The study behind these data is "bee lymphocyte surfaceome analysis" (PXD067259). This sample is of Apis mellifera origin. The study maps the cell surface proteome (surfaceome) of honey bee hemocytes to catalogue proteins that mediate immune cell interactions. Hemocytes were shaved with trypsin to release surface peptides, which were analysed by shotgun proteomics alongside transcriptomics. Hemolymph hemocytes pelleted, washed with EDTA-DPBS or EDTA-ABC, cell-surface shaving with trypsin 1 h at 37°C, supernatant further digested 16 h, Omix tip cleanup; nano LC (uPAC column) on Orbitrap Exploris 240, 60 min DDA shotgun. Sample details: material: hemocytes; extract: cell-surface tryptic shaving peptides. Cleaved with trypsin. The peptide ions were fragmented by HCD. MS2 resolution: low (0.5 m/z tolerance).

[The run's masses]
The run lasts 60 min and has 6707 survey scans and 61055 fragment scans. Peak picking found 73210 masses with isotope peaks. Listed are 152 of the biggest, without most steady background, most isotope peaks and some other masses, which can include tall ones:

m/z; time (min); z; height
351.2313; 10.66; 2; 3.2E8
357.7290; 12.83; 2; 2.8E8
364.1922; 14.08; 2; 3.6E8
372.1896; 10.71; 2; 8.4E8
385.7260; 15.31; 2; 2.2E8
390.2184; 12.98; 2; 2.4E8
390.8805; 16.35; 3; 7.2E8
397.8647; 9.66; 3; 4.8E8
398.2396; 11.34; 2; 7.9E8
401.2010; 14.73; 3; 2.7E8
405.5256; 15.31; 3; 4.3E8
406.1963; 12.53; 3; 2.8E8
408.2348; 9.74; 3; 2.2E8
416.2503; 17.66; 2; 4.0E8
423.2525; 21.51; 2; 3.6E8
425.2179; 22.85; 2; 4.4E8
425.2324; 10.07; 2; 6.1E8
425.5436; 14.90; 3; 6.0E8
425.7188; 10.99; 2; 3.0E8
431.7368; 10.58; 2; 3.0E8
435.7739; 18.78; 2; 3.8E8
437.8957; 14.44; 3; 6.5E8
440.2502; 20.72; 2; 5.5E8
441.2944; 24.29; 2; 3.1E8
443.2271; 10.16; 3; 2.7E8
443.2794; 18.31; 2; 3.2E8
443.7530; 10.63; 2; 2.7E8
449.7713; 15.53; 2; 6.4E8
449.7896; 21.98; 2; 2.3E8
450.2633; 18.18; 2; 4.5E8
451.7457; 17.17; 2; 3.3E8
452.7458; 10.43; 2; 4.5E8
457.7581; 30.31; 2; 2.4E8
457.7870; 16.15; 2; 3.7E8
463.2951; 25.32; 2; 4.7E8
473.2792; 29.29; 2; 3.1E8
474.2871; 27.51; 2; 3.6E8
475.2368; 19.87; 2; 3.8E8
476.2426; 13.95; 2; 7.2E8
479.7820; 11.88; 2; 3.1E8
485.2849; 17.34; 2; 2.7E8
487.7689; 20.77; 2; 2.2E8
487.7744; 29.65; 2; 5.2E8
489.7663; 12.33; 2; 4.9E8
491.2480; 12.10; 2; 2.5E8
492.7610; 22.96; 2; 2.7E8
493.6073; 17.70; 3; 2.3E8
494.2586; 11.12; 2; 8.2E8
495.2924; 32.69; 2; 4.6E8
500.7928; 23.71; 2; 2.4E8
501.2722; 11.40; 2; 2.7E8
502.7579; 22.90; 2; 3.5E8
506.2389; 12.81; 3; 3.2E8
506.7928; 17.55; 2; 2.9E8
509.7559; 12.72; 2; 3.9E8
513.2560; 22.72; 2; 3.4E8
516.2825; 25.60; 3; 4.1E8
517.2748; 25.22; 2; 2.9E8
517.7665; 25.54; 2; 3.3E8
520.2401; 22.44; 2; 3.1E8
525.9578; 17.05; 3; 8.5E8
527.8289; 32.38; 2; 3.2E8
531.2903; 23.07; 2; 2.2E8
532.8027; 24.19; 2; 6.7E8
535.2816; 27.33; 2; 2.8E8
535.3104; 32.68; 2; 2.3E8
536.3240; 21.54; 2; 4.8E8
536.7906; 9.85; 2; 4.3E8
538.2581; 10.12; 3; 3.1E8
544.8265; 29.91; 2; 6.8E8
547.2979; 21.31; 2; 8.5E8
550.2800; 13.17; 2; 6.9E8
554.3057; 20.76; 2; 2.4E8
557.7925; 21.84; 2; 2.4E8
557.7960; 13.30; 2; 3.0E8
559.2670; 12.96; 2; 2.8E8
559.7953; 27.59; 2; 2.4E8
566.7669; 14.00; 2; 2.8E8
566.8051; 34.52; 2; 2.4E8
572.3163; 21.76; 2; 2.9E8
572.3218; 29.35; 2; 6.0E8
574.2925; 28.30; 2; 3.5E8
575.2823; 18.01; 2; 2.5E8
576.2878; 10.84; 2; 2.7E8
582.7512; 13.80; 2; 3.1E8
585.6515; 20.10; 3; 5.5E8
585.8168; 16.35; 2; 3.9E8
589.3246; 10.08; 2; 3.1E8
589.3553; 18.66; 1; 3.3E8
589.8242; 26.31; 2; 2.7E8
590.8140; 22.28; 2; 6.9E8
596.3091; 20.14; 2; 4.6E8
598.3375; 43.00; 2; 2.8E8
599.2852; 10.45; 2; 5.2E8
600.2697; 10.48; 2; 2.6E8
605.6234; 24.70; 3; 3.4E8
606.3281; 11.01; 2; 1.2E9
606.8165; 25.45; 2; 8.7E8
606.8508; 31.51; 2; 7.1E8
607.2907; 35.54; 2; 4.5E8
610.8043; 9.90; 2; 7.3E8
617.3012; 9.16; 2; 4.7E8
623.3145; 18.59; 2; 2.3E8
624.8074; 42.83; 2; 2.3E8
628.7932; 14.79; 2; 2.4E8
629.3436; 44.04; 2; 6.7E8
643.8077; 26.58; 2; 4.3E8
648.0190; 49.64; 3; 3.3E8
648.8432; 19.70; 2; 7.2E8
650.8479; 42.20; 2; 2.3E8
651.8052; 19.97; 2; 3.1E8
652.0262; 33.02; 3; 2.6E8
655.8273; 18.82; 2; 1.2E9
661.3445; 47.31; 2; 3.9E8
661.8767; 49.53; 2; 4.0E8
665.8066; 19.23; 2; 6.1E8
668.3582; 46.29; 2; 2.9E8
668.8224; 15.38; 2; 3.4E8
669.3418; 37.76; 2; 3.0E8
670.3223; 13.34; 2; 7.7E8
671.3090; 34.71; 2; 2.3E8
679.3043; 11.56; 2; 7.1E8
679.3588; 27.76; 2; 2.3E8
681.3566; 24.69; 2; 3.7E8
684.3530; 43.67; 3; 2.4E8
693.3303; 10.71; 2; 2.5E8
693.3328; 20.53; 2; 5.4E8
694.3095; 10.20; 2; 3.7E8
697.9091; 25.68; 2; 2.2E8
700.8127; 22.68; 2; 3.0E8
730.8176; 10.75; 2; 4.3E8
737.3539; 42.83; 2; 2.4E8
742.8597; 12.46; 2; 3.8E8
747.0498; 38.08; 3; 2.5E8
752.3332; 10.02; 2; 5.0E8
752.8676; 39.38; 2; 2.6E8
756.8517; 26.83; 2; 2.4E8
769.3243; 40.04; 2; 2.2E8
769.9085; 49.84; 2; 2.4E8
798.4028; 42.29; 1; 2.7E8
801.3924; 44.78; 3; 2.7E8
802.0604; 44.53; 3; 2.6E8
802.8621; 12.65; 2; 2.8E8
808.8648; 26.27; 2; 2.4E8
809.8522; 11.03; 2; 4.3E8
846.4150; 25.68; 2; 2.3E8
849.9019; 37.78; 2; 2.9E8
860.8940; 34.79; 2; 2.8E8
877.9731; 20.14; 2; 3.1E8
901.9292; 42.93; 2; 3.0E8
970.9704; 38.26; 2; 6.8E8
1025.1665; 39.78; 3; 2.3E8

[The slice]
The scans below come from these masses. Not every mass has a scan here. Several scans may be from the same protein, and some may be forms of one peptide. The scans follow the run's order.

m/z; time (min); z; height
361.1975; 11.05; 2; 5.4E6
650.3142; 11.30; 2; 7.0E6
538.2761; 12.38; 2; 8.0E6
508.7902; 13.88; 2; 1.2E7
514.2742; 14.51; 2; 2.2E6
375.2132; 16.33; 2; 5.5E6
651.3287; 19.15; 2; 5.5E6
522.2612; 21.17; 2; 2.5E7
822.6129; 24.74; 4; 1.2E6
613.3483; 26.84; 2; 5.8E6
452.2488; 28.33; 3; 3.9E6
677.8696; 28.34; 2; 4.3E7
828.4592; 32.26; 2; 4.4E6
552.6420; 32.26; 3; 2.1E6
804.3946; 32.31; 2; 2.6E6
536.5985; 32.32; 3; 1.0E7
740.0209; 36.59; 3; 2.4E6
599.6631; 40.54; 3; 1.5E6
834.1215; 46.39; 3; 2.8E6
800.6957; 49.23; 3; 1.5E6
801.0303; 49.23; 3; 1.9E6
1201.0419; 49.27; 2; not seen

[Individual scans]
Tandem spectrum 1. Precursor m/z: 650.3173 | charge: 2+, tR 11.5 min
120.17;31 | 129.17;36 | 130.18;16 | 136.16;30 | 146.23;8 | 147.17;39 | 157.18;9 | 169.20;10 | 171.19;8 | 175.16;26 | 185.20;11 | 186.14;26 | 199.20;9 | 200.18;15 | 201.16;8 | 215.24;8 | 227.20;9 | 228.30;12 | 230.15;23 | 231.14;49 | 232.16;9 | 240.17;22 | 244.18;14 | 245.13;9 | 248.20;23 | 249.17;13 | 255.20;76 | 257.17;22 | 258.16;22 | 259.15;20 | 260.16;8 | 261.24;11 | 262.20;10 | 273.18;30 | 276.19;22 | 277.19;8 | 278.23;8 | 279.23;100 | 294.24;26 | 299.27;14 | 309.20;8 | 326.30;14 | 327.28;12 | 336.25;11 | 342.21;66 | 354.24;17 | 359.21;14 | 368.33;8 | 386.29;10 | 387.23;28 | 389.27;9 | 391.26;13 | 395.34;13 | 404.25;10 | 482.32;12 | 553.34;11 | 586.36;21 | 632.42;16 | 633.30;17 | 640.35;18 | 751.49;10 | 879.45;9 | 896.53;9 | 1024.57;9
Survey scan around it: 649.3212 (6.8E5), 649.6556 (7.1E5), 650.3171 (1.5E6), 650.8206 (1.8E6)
Peaks accounted for: -
Best match: unidentified

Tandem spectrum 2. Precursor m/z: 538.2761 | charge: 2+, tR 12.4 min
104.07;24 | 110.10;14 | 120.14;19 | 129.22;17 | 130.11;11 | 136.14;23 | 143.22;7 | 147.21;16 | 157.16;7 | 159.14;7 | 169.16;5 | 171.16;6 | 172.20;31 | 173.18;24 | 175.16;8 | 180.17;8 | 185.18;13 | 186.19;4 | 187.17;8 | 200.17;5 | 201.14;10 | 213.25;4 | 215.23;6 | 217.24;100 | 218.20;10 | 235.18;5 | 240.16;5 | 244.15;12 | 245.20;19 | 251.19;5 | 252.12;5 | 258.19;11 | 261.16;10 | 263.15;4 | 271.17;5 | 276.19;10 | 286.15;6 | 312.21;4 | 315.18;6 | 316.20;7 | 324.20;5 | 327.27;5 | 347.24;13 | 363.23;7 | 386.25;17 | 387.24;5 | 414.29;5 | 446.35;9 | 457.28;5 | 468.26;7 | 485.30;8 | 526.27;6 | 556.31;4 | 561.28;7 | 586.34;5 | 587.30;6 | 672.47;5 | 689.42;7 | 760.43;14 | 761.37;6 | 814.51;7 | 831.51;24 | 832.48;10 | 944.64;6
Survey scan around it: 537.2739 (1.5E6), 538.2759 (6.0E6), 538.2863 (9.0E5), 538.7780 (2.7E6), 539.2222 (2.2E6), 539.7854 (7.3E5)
Peaks accounted for: y1-H2O+ at 129.22, y1+ at 147.21, a2+ at 217.24, b2+ at 245.20, y2-H2O+ at 258.19, y2+ at 276.19, b3+ at 316.20, y3+ at 347.24, b4+ at 387.24, y4+ at 446.35, y5+ at 561.28, y6-NH3+ at 672.47, y6+ at 689.42, y7+ at 760.43, y7+ iso1 at 761.37, y8-NH3+ at 814.51, y8+ at 831.51, y8+ iso1 at 832.48, y9+ at 944.64
Best match: MLAAQDVAEK
Confidence in the match: firm, 99%
Other contenders: nothing close
Source protein: 40S ribosomal protein S14 (Rps14, A0A7M6UPZ6)

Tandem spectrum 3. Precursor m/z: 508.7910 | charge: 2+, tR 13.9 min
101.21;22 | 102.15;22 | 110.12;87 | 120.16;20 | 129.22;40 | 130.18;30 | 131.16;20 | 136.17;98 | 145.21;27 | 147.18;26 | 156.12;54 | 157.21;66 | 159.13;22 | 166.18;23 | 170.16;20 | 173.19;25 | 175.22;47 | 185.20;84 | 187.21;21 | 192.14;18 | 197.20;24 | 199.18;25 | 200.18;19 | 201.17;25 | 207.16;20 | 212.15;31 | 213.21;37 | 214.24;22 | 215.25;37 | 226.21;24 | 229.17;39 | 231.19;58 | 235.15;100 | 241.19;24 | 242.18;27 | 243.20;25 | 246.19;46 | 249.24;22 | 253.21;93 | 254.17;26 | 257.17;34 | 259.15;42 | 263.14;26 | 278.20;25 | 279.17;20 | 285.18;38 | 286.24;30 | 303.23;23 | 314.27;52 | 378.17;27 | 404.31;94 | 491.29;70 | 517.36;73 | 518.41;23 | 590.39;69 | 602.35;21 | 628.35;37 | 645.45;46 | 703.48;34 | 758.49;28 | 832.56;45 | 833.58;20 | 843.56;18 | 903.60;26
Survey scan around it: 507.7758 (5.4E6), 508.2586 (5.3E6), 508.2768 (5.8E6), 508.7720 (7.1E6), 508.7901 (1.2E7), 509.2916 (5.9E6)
Peaks accounted for: a2+ at 157.21, y1+ at 175.22, b2+ at 185.20, y4++ at 246.19, y2-H2O+ at 285.18, y2+ at 303.23, b3+ at 314.27, y3+ at 404.31, y4+ at 491.29, y5+ at 590.39, y6+ at 703.48, y7+ at 832.56, y7+ iso1 at 833.58, y8+ at 903.60
Best match: LAELVSTQR
Confidence in the match: firm, 99%
Other contenders: nothing close
Source protein: Splicing factor 3A subunit 3 isoform X1 (413963, A0A7M7R6U4)

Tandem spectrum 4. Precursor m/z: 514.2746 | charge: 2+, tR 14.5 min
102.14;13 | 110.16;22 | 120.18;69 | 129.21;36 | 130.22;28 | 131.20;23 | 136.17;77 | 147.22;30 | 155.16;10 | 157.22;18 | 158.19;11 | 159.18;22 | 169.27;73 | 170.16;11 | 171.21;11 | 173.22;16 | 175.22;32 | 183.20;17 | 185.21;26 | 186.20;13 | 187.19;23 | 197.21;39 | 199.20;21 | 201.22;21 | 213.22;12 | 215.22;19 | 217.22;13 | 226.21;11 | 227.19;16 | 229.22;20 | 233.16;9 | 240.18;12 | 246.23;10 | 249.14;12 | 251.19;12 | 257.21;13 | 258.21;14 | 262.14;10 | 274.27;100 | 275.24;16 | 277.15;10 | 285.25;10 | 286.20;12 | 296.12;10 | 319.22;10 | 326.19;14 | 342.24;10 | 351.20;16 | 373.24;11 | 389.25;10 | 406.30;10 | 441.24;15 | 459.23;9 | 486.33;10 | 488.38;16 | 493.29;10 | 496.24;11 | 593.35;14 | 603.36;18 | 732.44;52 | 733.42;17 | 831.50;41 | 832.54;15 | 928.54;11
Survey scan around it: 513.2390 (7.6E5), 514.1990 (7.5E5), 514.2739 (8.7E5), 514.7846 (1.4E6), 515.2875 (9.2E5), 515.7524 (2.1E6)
Peaks accounted for: y1-H2O+ at 157.22, a2+ at 169.27, y1+ at 175.22, b2+ at 197.21, y2-NH3+ at 257.21, y2+ at 274.27, b3+ at 296.12, y3+ at 389.25, y4+ at 488.38, y5+ at 603.36, y6+ at 732.44, y6+ iso1 at 733.42, y7+ at 831.50, y7+ iso1 at 832.54, y8+ at 928.54
Best match: VPVEDVDVR
Confidence in the match: firm, 99%
Other contenders: nothing close
Source protein: Coiled-coil domain-containing protein 43 (551099, A0A7M7R7E5)

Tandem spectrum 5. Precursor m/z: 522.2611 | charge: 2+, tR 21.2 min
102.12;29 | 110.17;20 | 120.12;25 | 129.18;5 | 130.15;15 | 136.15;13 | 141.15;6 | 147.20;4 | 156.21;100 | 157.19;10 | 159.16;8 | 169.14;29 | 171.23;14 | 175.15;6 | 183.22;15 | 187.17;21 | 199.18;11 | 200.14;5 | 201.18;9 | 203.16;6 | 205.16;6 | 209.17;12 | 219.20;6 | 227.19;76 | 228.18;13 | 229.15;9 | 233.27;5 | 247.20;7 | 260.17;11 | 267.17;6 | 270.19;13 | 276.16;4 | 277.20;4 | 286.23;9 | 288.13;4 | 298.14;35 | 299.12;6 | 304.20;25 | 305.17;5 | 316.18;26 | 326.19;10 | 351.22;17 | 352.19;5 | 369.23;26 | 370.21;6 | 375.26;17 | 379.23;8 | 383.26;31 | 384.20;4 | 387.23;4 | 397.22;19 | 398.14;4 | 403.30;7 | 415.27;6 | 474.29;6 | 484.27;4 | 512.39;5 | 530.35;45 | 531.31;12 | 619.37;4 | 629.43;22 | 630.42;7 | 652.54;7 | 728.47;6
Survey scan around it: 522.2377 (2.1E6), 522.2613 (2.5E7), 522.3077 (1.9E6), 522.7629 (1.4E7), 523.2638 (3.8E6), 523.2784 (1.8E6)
Peaks accounted for: a1+ at 102.12, imm(H) at 110.17, imm(F) at 120.12, y1+ at 156.21, a2+ at 159.16, b2-H2O+ at 169.14, b2+ at 187.17, y2-H2O+ at 209.17, y2+ at 227.19, a3+ at 288.13, b3-H2O+ at 298.14, b3+ at 316.18, y3+ at 326.19, y4+ at 383.26, y4+ iso1 at 384.20, a4+ at 387.23, b4-H2O+ at 397.22, b4-H2O+ iso1 at 398.14, b4+ at 415.27, y5+ at 530.35, y5+ iso1 at 531.31, y6+ at 629.43, y6+ iso1 at 630.42, y7+ at 728.47
Best match: EGEVVFGVAH
Confidence in the match: firm, 99%
Other contenders: nothing close
Source protein: 40S ribosomal protein S14 (Rps14, A0A7M6UPZ6)

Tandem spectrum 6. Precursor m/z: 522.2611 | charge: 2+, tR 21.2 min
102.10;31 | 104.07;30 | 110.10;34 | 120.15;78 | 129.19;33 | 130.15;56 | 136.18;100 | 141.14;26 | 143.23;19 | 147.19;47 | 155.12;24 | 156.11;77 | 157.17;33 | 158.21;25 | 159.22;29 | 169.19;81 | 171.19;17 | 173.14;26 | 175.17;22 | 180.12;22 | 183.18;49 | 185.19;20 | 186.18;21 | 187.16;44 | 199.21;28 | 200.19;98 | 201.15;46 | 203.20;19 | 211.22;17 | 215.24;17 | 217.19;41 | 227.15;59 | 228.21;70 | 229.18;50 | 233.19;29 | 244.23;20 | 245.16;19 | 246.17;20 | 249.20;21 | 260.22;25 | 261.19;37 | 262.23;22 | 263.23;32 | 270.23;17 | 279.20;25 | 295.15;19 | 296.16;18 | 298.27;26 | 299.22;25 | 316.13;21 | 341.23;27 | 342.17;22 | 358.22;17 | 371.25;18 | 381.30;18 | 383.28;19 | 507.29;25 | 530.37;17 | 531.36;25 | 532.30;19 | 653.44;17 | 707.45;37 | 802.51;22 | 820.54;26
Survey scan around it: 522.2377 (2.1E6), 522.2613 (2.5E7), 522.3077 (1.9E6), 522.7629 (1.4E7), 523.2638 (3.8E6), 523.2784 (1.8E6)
Same precursor as scan 5 and at about the same time. Shared peaks include scan 5's b2+, b3+, y1+, y2+, y4+ and y5+.
Peaks accounted for: a1+ at 102.10, imm(H) at 110.10, imm(F) at 120.15, y1+ at 156.11, a2+ at 159.22, b2+ at 187.16, y2+ at 227.15, b3-H2O+ at 298.27, b3+ at 316.13, y4+ at 383.28, y5+ at 530.37
Best match: EGEVVFGVAH
Confidence in the match: firm, 99%
Other contenders: nothing close
Source protein: 40S ribosomal protein S14 (Rps14, A0A7M6UPZ6)

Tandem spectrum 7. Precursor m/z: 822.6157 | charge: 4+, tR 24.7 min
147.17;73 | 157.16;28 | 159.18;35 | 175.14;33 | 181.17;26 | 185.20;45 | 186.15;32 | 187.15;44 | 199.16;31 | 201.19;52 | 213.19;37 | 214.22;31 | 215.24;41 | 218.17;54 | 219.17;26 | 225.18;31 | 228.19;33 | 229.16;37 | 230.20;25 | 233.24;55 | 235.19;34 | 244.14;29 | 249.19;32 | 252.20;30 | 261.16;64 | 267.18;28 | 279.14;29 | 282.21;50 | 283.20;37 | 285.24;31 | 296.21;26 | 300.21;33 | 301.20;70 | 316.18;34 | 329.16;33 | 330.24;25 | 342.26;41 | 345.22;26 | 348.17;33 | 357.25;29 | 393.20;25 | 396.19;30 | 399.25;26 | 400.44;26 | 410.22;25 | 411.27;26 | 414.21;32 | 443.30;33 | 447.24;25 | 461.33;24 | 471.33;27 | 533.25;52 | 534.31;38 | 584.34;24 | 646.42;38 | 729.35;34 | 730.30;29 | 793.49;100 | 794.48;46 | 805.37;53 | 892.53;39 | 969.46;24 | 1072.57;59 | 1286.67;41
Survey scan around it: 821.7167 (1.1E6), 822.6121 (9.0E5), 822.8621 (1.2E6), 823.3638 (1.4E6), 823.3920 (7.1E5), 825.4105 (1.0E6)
Peaks accounted for: -
Best match: not identified

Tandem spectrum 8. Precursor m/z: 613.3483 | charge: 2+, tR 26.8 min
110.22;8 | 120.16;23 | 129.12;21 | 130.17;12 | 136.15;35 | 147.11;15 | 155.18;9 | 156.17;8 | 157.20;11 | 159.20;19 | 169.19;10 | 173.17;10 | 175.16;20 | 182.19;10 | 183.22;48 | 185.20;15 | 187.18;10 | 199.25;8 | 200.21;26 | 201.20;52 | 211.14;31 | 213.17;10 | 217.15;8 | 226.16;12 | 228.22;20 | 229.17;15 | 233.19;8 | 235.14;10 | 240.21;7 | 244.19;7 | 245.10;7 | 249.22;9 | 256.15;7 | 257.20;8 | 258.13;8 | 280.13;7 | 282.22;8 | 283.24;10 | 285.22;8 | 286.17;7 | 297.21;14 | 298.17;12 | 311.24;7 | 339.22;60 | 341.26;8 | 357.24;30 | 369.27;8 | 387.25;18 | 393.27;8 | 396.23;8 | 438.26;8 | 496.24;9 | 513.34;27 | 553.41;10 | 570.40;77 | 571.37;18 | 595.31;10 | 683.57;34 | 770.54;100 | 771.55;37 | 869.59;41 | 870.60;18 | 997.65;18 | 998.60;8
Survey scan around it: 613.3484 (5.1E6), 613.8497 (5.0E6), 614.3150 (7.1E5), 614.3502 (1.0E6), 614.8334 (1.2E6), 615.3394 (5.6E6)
Peaks accounted for: y1-H2O+ at 157.20, y1+ at 175.16, a2+ at 201.20, b2-H2O+ at 211.14, b2+ at 229.17, b3-H2O+ at 339.22, b3+ at 357.24, b4-H2O+ at 438.26, y4+ at 513.34, y5-NH3+ at 553.41, y5+ at 570.40, y5+ iso1 at 571.37, y6+ at 683.57, y7+ at 770.54, y7+ iso1 at 771.55, y8+ at 869.59, y8+ iso1 at 870.60, y9+ at 997.65, y9+ iso1 at 998.60
Best match: EVQVSLGPQLR
Confidence in the match: firm, 99%
Other contenders: nothing close
Source protein: 40S ribosomal protein S14 (Rps14, A0A7M6UPZ6)

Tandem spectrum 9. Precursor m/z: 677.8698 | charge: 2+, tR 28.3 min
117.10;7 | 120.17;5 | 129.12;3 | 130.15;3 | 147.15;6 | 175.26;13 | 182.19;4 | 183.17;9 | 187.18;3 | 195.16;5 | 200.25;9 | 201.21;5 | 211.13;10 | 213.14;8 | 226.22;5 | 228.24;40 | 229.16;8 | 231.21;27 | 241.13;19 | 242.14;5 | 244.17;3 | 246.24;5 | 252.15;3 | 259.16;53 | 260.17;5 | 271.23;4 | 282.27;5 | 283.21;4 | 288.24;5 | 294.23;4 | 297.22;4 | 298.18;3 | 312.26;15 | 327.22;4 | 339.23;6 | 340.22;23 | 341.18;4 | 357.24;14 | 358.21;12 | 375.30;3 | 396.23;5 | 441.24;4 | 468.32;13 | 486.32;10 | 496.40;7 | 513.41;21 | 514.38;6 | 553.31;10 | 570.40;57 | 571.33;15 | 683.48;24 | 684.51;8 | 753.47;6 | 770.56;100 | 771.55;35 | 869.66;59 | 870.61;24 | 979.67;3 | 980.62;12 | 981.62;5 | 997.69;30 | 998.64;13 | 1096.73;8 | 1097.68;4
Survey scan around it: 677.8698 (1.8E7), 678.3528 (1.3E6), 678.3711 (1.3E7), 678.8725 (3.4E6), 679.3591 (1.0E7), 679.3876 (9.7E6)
Against scan 8, this peptide measures about 129.04 Da heavier. The peaks in common include scan 8's y1+, y4+, y5+, y6+, y7+, y8+ and y9+. Shifted by that mass: scan 8's b2+ to 358.21 (b3+ here), b3+ to 486.32 (b4+ here).
Peaks accounted for: y1+ at 175.26, a2+ at 231.21, b2-H2O+ at 241.13, b2+ at 259.16, y2-NH3+ at 271.23, y2+ at 288.24, b3-H2O+ at 340.22, b3+ at 358.21, b4-H2O+ at 468.32, b4+ at 486.32, y4-NH3+ at 496.40, y4+ at 513.41, y4+ iso1 at 514.38, y5-NH3+ at 553.31, y5+ at 570.40, y5+ iso1 at 571.33, y6+ at 683.48, y6+ iso1 at 684.51, y7-NH3+ at 753.47, y7+ at 770.56, y7+ iso1 at 771.55, y8+ at 869.66, y8+ iso1 at 870.61, y9-H2O+ at 979.67, y9-NH3+ at 980.62, y9-NH3+ iso1 at 981.62, y9+ at 997.69, y9+ iso1 at 998.64, y10+ at 1096.73, y10+ iso1 at 1097.68
Best match: EEVQVSLGPQLR
Confidence in the match: firm, 99%
Other contenders: nothing close
Source protein: 40S ribosomal protein S14 (Rps14, A0A7M6UPZ6)

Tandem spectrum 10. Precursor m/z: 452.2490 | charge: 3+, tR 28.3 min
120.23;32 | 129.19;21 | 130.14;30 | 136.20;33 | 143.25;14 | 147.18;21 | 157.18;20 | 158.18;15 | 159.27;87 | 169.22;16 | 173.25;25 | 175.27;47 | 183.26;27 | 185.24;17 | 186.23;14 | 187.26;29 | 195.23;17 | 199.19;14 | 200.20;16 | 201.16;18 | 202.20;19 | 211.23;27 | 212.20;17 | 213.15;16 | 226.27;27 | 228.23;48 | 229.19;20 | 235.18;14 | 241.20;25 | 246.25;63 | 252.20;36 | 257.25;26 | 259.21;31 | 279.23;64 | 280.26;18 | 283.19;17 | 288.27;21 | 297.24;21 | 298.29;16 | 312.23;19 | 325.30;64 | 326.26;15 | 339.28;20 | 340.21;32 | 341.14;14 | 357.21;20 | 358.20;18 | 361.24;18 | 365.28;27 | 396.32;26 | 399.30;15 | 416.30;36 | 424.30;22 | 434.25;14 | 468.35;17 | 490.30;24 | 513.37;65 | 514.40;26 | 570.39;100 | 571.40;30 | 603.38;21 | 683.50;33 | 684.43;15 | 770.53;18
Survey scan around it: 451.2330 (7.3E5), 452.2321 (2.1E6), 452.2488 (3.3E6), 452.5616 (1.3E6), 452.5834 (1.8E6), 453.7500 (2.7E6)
The same neutral mass as scan 9, at another charge and at about the same time. Recurring here: scan 9's b2+, y1+, y2+, y4+, y5+, y6+ and y7+.
Peaks accounted for: y1-H2O+ at 157.18, y1+ at 175.27, y4++ at 257.25, b2+ at 259.21, y2+ at 288.27, b3-H2O+ at 340.21, y3-NH3+ at 399.30, y3+ at 416.30, y4+ at 513.37, y4+ iso1 at 514.40, y5+ at 570.39, y5+ iso1 at 571.40, y6+ at 683.50, y6+ iso1 at 684.43, y7+ at 770.53
Best match: EEVQVSLGPQLR
Confidence in the match: firm, 99%
Other contenders: nothing close
Source protein: 40S ribosomal protein S14 (Rps14, A0A7M6UPZ6)

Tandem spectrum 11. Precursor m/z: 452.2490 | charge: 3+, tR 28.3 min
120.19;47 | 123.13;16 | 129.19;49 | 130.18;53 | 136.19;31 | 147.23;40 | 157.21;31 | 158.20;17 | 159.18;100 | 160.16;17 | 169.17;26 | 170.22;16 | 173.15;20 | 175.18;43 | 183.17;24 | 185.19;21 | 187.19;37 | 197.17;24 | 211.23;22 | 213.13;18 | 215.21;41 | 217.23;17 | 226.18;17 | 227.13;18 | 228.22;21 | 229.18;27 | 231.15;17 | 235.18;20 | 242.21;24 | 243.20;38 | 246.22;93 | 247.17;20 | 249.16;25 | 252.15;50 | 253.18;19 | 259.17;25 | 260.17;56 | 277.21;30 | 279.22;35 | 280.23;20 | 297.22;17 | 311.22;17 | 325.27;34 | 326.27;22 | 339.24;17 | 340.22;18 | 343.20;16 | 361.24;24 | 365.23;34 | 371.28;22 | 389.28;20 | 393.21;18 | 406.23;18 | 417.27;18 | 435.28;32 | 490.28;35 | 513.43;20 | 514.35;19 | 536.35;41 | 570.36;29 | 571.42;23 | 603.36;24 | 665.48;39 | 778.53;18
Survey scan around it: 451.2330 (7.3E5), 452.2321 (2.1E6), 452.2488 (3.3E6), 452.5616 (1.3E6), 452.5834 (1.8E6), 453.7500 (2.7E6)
Same precursor as scan 10 and at about the same time. The peaks in common include scan 10's b2+, y1+, y4+ and y5+.
Peaks accounted for: y1+ at 175.18, a2+ at 231.15, b2+ at 259.17, b3-H2O+ at 340.22, b7++ at 393.21, y8++ at 435.28, y4+ at 513.43, y5+ at 570.36
Best match: EEVQVSLGPQLR
Confidence in the match: good, 90%
Other contenders: nothing close
Source protein: 40S ribosomal protein S14 (Rps14, A0A7M6UPZ6)

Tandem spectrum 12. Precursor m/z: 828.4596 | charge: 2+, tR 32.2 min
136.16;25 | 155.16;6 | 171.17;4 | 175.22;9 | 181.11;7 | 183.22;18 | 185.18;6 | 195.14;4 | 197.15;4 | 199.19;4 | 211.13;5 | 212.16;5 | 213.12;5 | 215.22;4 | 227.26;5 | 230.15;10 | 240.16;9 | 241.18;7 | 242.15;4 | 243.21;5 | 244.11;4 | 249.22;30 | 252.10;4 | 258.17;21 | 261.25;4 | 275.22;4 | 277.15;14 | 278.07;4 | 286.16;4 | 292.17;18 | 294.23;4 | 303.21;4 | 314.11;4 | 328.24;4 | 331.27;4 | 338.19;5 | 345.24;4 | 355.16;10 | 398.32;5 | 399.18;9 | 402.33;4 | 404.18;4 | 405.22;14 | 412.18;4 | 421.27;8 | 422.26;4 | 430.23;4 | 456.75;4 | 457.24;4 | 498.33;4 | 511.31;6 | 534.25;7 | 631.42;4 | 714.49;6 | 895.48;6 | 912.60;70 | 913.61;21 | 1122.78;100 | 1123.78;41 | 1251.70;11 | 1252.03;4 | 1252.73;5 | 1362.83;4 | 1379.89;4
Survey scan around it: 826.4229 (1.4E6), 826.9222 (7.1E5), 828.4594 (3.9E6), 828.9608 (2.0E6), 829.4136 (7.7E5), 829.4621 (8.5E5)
Peaks accounted for: imm(Y) at 136.16, y1+ at 175.22, a2+ at 249.22, b2+ at 277.15, y2-NH3+ at 286.16, y2+ at 303.21, y7-H2O++ at 399.18, y3+ at 402.33, b3+ at 405.22, y8++ at 456.75, y4-NH3+ at 498.33, b4+ at 534.25, b5+ at 631.42, y6+ at 714.49, y8-NH3+ at 895.48, y8+ at 912.60, y8+ iso1 at 913.61, y10+ at 1122.78, y10+ iso1 at 1123.78, y11+ at 1251.70, y12-NH3+ at 1362.83, y12+ at 1379.89
Best match: IYQEPIPTAQLVQR
Confidence in the match: firm, 99%
Other contenders: nothing close
Source protein: Proteasome subunit alpha type (LOC409802, A0A7M7TF29)

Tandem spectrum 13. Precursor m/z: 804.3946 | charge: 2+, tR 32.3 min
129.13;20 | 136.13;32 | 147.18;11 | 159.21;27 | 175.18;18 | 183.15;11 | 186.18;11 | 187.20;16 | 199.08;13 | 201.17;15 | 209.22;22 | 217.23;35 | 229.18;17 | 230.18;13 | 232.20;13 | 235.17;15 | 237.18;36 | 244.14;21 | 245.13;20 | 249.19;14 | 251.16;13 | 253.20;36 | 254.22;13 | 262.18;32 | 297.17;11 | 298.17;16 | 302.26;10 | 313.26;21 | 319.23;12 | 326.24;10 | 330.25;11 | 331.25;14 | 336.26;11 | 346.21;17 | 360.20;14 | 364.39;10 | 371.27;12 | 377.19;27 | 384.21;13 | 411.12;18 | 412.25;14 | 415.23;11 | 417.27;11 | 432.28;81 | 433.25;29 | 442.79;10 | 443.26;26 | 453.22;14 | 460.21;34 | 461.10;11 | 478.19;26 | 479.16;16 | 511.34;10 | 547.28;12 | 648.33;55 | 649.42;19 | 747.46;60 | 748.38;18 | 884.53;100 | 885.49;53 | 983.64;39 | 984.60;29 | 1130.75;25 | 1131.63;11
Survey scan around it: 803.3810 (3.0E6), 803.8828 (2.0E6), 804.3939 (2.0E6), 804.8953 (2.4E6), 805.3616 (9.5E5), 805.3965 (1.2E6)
Peaks accounted for: y1+ at 175.18, y2+ at 232.20, b2-H2O+ at 244.14, b2+ at 262.18, y3+ at 319.23, b3-NH3+ at 360.20, b3+ at 377.19, y4+ at 432.28, y4+ iso1 at 433.25, y8++ at 442.79, b4-H2O+ at 460.21, b4-H2O+ iso1 at 461.10, b4+ at 478.19, y5+ at 547.28, y6+ at 648.33, y6+ iso1 at 649.42, y7+ at 747.46, y7+ iso1 at 748.38, y8+ at 884.53, y8+ iso1 at 885.49, y9+ at 983.64, y9+ iso1 at 984.60, y10+ at 1130.75, y10+ iso1 at 1131.63
Best match: FNDTFVHVTDLSGR
Confidence in the match: firm, 99%
Other contenders: nothing close
Source protein: 40S ribosomal protein S14 (Rps14, A0A7M6UPZ6)

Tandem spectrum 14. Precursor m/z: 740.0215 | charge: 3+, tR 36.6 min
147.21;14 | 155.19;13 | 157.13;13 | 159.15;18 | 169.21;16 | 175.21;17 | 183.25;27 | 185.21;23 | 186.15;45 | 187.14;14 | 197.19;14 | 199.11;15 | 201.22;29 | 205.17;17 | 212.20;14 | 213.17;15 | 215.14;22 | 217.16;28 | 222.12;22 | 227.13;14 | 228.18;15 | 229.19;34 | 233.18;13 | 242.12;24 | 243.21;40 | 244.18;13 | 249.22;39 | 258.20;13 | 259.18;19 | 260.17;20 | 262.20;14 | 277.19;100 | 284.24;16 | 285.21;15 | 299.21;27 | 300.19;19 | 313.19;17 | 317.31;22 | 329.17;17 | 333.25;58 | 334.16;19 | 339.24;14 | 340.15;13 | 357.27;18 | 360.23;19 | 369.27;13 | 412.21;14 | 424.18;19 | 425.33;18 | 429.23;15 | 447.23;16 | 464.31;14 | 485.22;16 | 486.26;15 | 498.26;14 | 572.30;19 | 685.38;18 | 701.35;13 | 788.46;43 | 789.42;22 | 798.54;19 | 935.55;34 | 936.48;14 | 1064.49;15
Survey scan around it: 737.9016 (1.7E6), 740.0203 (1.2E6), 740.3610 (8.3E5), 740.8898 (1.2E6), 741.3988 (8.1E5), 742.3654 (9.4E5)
Peaks accounted for: y1+ at 175.21, b2+ at 258.20, y2+ at 262.20, b3-H2O+ at 369.27, y4+ at 572.30, b6+ at 685.38, y5+ at 701.35, y6+ at 788.46, y6+ iso1 at 789.42, b7+ at 798.54, y7+ at 935.55, y7+ iso1 at 936.48, y8+ at 1064.49
Best match: KEEVQALSGPNEFSEFYSR via the M+1 peak
Confidence in the match: firm, 99%
Other contenders: nothing close
Source protein: Splicing factor 3A subunit 3 isoform X1 (413963, A0A7M7R6U4)

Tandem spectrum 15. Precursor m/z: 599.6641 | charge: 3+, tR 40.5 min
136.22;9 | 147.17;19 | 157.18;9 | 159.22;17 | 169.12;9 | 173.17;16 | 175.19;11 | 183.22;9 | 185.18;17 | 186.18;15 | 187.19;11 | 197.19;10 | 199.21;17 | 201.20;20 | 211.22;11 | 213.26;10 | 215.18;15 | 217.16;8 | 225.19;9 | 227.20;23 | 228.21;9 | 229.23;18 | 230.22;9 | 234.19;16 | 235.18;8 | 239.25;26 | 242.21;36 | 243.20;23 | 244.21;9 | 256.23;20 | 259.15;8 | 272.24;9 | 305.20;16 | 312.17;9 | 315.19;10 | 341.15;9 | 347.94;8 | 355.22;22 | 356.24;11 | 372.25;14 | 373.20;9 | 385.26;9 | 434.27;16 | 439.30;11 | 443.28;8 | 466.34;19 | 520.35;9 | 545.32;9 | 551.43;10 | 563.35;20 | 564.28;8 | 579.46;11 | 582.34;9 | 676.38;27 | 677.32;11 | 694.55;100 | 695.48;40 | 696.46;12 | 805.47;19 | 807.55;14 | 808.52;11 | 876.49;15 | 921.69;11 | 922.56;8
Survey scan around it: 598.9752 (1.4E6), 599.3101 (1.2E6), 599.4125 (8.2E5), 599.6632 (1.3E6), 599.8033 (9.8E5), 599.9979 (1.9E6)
Peaks accounted for: y1+ at 147.17, y2-NH3+ at 217.16, y2+ at 234.19, b2+ at 256.23, y3+ at 305.20, b6++ at 347.94, y4+ at 434.27, b4+ at 466.34, y5-H2O+ at 545.32, a5+ at 551.43, y5+ at 563.35, y5+ iso1 at 564.28, b5+ at 579.46, y6+ at 676.38, y6+ iso1 at 677.32, b6+ at 694.55, b6+ iso1 at 695.48, y7+ at 805.47, b7+ at 807.55, y8+ at 876.49, b8+ at 921.69, b8+ iso1 at 922.56
Best match: VRPLLDINAELEEASK
Confidence in the match: firm, 99%
Other contenders: nothing close
Source protein: Splicing factor 3A subunit 3 isoform X1 (413963, A0A7M7R6U4)

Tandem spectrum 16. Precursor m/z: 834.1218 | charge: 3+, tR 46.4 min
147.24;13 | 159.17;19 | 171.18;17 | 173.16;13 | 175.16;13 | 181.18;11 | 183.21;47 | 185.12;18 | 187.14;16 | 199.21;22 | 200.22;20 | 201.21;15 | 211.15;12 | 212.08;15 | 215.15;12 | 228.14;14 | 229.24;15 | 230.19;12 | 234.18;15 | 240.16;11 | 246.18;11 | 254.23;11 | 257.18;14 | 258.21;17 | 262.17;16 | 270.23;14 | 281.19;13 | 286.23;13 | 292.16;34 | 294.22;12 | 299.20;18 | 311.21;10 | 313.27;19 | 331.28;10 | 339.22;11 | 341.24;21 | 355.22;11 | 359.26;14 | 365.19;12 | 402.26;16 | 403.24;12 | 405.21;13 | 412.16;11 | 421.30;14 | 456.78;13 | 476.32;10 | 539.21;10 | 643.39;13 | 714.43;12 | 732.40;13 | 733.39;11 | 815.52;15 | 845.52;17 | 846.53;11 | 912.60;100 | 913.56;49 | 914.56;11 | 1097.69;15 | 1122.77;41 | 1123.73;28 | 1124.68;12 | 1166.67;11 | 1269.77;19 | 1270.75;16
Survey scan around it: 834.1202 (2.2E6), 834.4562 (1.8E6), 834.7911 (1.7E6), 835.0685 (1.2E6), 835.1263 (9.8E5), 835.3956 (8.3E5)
Compared with scan 12, the neutral mass is about 844.44 Da heavier. Shared peaks include that scan's y1+, y3+, y8+ and y10+.
Peaks accounted for: y1+ at 175.16, b2+ at 185.12, y4++ at 258.21, y2-NH3+ at 286.23, b3+ at 313.27, y3+ at 402.26, y5+ at 643.39, y6+ or b6-H2O+ at 714.43, b6+ at 732.40, y7+ at 815.52, b7+ at 845.52, b7+ iso1 at 846.53, y8+ at 912.60, y8+ iso1 at 913.56, y10+ at 1122.77, y10+ iso1 at 1123.73
Best match: IAQQYQLIYQEPIPTAQLVQR
Confidence in the match: firm, 99%
Other contenders: nothing close
Source protein: Proteasome subunit alpha type (LOC409802, A0A7M7TF29)

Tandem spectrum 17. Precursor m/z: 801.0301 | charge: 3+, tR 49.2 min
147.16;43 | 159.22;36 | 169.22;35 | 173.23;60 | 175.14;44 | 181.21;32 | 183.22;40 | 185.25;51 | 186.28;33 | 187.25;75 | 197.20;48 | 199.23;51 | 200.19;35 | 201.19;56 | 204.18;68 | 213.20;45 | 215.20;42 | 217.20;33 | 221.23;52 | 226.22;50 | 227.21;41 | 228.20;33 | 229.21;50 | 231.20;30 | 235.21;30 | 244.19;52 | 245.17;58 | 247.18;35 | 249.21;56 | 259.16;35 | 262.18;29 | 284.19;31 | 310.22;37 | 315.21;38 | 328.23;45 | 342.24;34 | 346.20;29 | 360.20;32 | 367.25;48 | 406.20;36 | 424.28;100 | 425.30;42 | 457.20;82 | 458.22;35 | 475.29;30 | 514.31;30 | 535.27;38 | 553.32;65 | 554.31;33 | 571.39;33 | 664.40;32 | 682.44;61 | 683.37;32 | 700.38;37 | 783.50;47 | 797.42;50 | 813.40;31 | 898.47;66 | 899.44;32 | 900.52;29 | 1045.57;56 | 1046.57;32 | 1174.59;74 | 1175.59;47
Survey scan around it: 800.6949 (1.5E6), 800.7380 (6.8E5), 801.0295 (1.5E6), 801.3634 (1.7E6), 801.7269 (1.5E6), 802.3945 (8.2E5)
Peaks accounted for: y1+ at 147.16, y2+ at 204.18, b2+ at 244.19, y3+ at 367.25, y4+ at 424.28, y9-H2O++ at 514.31, y5+ at 553.32, b5+ at 571.39, y6+ at 682.44, y6+ iso1 at 683.37, b6+ at 700.38, y7+ at 797.42, b7+ at 813.40, y8+ at 898.47, y8+ iso1 at 899.44, y9+ at 1045.57, y9+ iso1 at 1046.57, y10+ at 1174.59, y10+ iso1 at 1175.59
Best match: ENPTEELSNLVEFTDEEGYGK via the M+1 peak
Confidence in the match: firm, 99%
Other contenders: nothing close
Source protein: Splicing factor 3A subunit 3 isoform X1 (413963, A0A7M7R6U4)

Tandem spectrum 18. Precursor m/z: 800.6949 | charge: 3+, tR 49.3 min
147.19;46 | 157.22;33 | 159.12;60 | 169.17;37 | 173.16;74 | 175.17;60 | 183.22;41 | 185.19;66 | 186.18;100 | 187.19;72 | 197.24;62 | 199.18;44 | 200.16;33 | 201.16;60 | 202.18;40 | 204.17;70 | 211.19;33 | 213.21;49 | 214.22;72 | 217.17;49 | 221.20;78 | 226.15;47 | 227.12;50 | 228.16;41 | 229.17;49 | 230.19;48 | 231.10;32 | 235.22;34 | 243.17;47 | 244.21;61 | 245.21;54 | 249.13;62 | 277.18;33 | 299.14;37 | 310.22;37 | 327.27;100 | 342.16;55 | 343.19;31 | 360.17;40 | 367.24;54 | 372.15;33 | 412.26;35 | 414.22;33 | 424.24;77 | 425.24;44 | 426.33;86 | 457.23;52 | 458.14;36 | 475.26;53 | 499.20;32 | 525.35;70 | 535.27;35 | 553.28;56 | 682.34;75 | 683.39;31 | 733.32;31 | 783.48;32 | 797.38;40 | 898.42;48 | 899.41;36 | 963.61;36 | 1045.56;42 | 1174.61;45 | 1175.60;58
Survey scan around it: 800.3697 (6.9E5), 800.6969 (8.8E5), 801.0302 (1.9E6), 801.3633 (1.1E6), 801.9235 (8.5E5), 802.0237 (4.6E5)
Peaks accounted for: y1+ at 147.19, y2-H2O+ at 186.18, y2+ at 204.17, b2+ at 244.21, y3+ at 367.24, y4+ at 424.24, y5+ at 553.28, y6+ at 682.34, y6+ iso1 at 683.39, y7+ at 797.38, y8+ at 898.42, y8+ iso1 at 899.41, y9+ at 1045.56, y10+ at 1174.61
Best match: ENPTEELSNLVEFTDEEGYGK
Confidence in the match: firm, 99%
Other contenders: nothing close
Source protein: Splicing factor 3A subunit 3 isoform X1 (413963, A0A7M7R6U4)

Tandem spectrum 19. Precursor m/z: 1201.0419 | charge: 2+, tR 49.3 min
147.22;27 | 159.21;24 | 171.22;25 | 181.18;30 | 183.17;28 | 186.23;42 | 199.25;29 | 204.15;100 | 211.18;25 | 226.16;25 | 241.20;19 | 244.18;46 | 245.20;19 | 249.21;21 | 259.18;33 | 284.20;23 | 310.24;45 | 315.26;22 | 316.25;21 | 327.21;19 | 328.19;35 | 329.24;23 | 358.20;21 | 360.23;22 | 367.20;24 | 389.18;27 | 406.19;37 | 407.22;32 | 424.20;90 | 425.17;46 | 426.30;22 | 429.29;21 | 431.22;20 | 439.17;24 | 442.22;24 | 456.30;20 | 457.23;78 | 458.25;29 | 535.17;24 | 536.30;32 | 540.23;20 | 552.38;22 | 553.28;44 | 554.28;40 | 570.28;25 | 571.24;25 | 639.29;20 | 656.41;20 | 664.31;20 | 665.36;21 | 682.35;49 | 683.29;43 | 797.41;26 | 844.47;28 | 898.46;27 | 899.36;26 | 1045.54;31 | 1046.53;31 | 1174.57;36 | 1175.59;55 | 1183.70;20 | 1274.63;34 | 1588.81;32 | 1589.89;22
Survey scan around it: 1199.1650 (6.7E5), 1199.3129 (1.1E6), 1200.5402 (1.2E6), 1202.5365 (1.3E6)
Peaks accounted for: y1+ at 147.22, y2-H2O+ at 186.23, y2+ at 204.15, b2-H2O+ at 226.16, b2+ at 244.18, y3+ at 367.20, y4-H2O+ at 406.19, y4+ or b4-H2O+ at 424.20, b4+ at 442.22, y5-NH3+ at 536.30, y5+ at 553.28, b5+ at 571.24, y6-H2O+ at 664.31, y6-NH3+ at 665.36, y6+ at 682.35, y7+ at 797.41, y8+ at 898.46, y9+ at 1045.54, y10+ at 1174.57
Best match: ENPTEELSNLVEFTDEEGYGK via the M+1 peak
Confidence in the match: firm, 98%
Other contenders: nothing close
Source protein: Splicing factor 3A subunit 3 isoform X1 (413963, A0A7M7R6U4)

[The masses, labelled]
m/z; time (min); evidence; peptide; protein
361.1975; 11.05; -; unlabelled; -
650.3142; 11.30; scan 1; unlabelled; -
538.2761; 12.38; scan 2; MLAAQDVAEK; Rps14
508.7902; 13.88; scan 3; LAELVSTQR; Splicing factor 3A subunit 3 isoform X1 (A0A7M7R6U4)
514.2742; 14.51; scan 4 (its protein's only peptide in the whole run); VPVEDVDVR; Coiled-coil domain-containing protein 43 (A0A7M7R7E5) (rests on one peptide)
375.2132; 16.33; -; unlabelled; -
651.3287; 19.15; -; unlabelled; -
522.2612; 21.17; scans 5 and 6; EGEVVFGVAH; Rps14
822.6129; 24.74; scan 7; unlabelled; -
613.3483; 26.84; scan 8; EVQVSLGPQLR; Rps14
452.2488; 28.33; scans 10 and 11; EEVQVSLGPQLR; Rps14
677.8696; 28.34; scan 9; EEVQVSLGPQLR; Rps14
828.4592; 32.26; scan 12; IYQEPIPTAQLVQR; Proteasome subunit alpha type (A0A7M7TF29)
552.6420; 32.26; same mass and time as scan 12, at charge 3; IYQEPIPTAQLVQR; Proteasome subunit alpha type (A0A7M7TF29)
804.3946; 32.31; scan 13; FNDTFVHVTDLSGR; Rps14
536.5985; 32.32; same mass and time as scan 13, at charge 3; FNDTFVHVTDLSGR; Rps14
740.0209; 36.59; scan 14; KEEVQALSGPNEFSEFYSR via the M+1 peak; Splicing factor 3A subunit 3 isoform X1 (A0A7M7R6U4)
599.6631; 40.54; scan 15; VRPLLDINAELEEASK; Splicing factor 3A subunit 3 isoform X1 (A0A7M7R6U4)
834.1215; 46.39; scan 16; IAQQYQLIYQEPIPTAQLVQR; Proteasome subunit alpha type (A0A7M7TF29)
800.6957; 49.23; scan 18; ENPTEELSNLVEFTDEEGYGK; Splicing factor 3A subunit 3 isoform X1 (A0A7M7R6U4)
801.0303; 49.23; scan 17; ENPTEELSNLVEFTDEEGYGK via the M+1 peak; Splicing factor 3A subunit 3 isoform X1 (A0A7M7R6U4)
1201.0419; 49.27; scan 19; ENPTEELSNLVEFTDEEGYGK via the M+1 peak; Splicing factor 3A subunit 3 isoform X1 (A0A7M7R6U4)

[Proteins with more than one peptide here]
- Scans 2, 5, 6, 8, 9, 10, 11 and 13: 5 peptides of 40S ribosomal protein S14 (Rps14, A0A7M6UPZ6). These scans cover residues 11-32, 37-50 and 75-84 of its 151 residues.
- Scans 3, 14, 15, 17, 18 and 19: 4 peptides of Splicing factor 3A subunit 3 isoform X1 (413963, A0A7M7R6U4). These scans cover residues 69-87, 118-138, 200-215 and 330-338 of its 501 residues.
- Scans 12 and 16: 2 peptides of Proteasome subunit alpha type (LOC409802, A0A7M7TF29). These scans cover residues 93-113 of its 234 residues.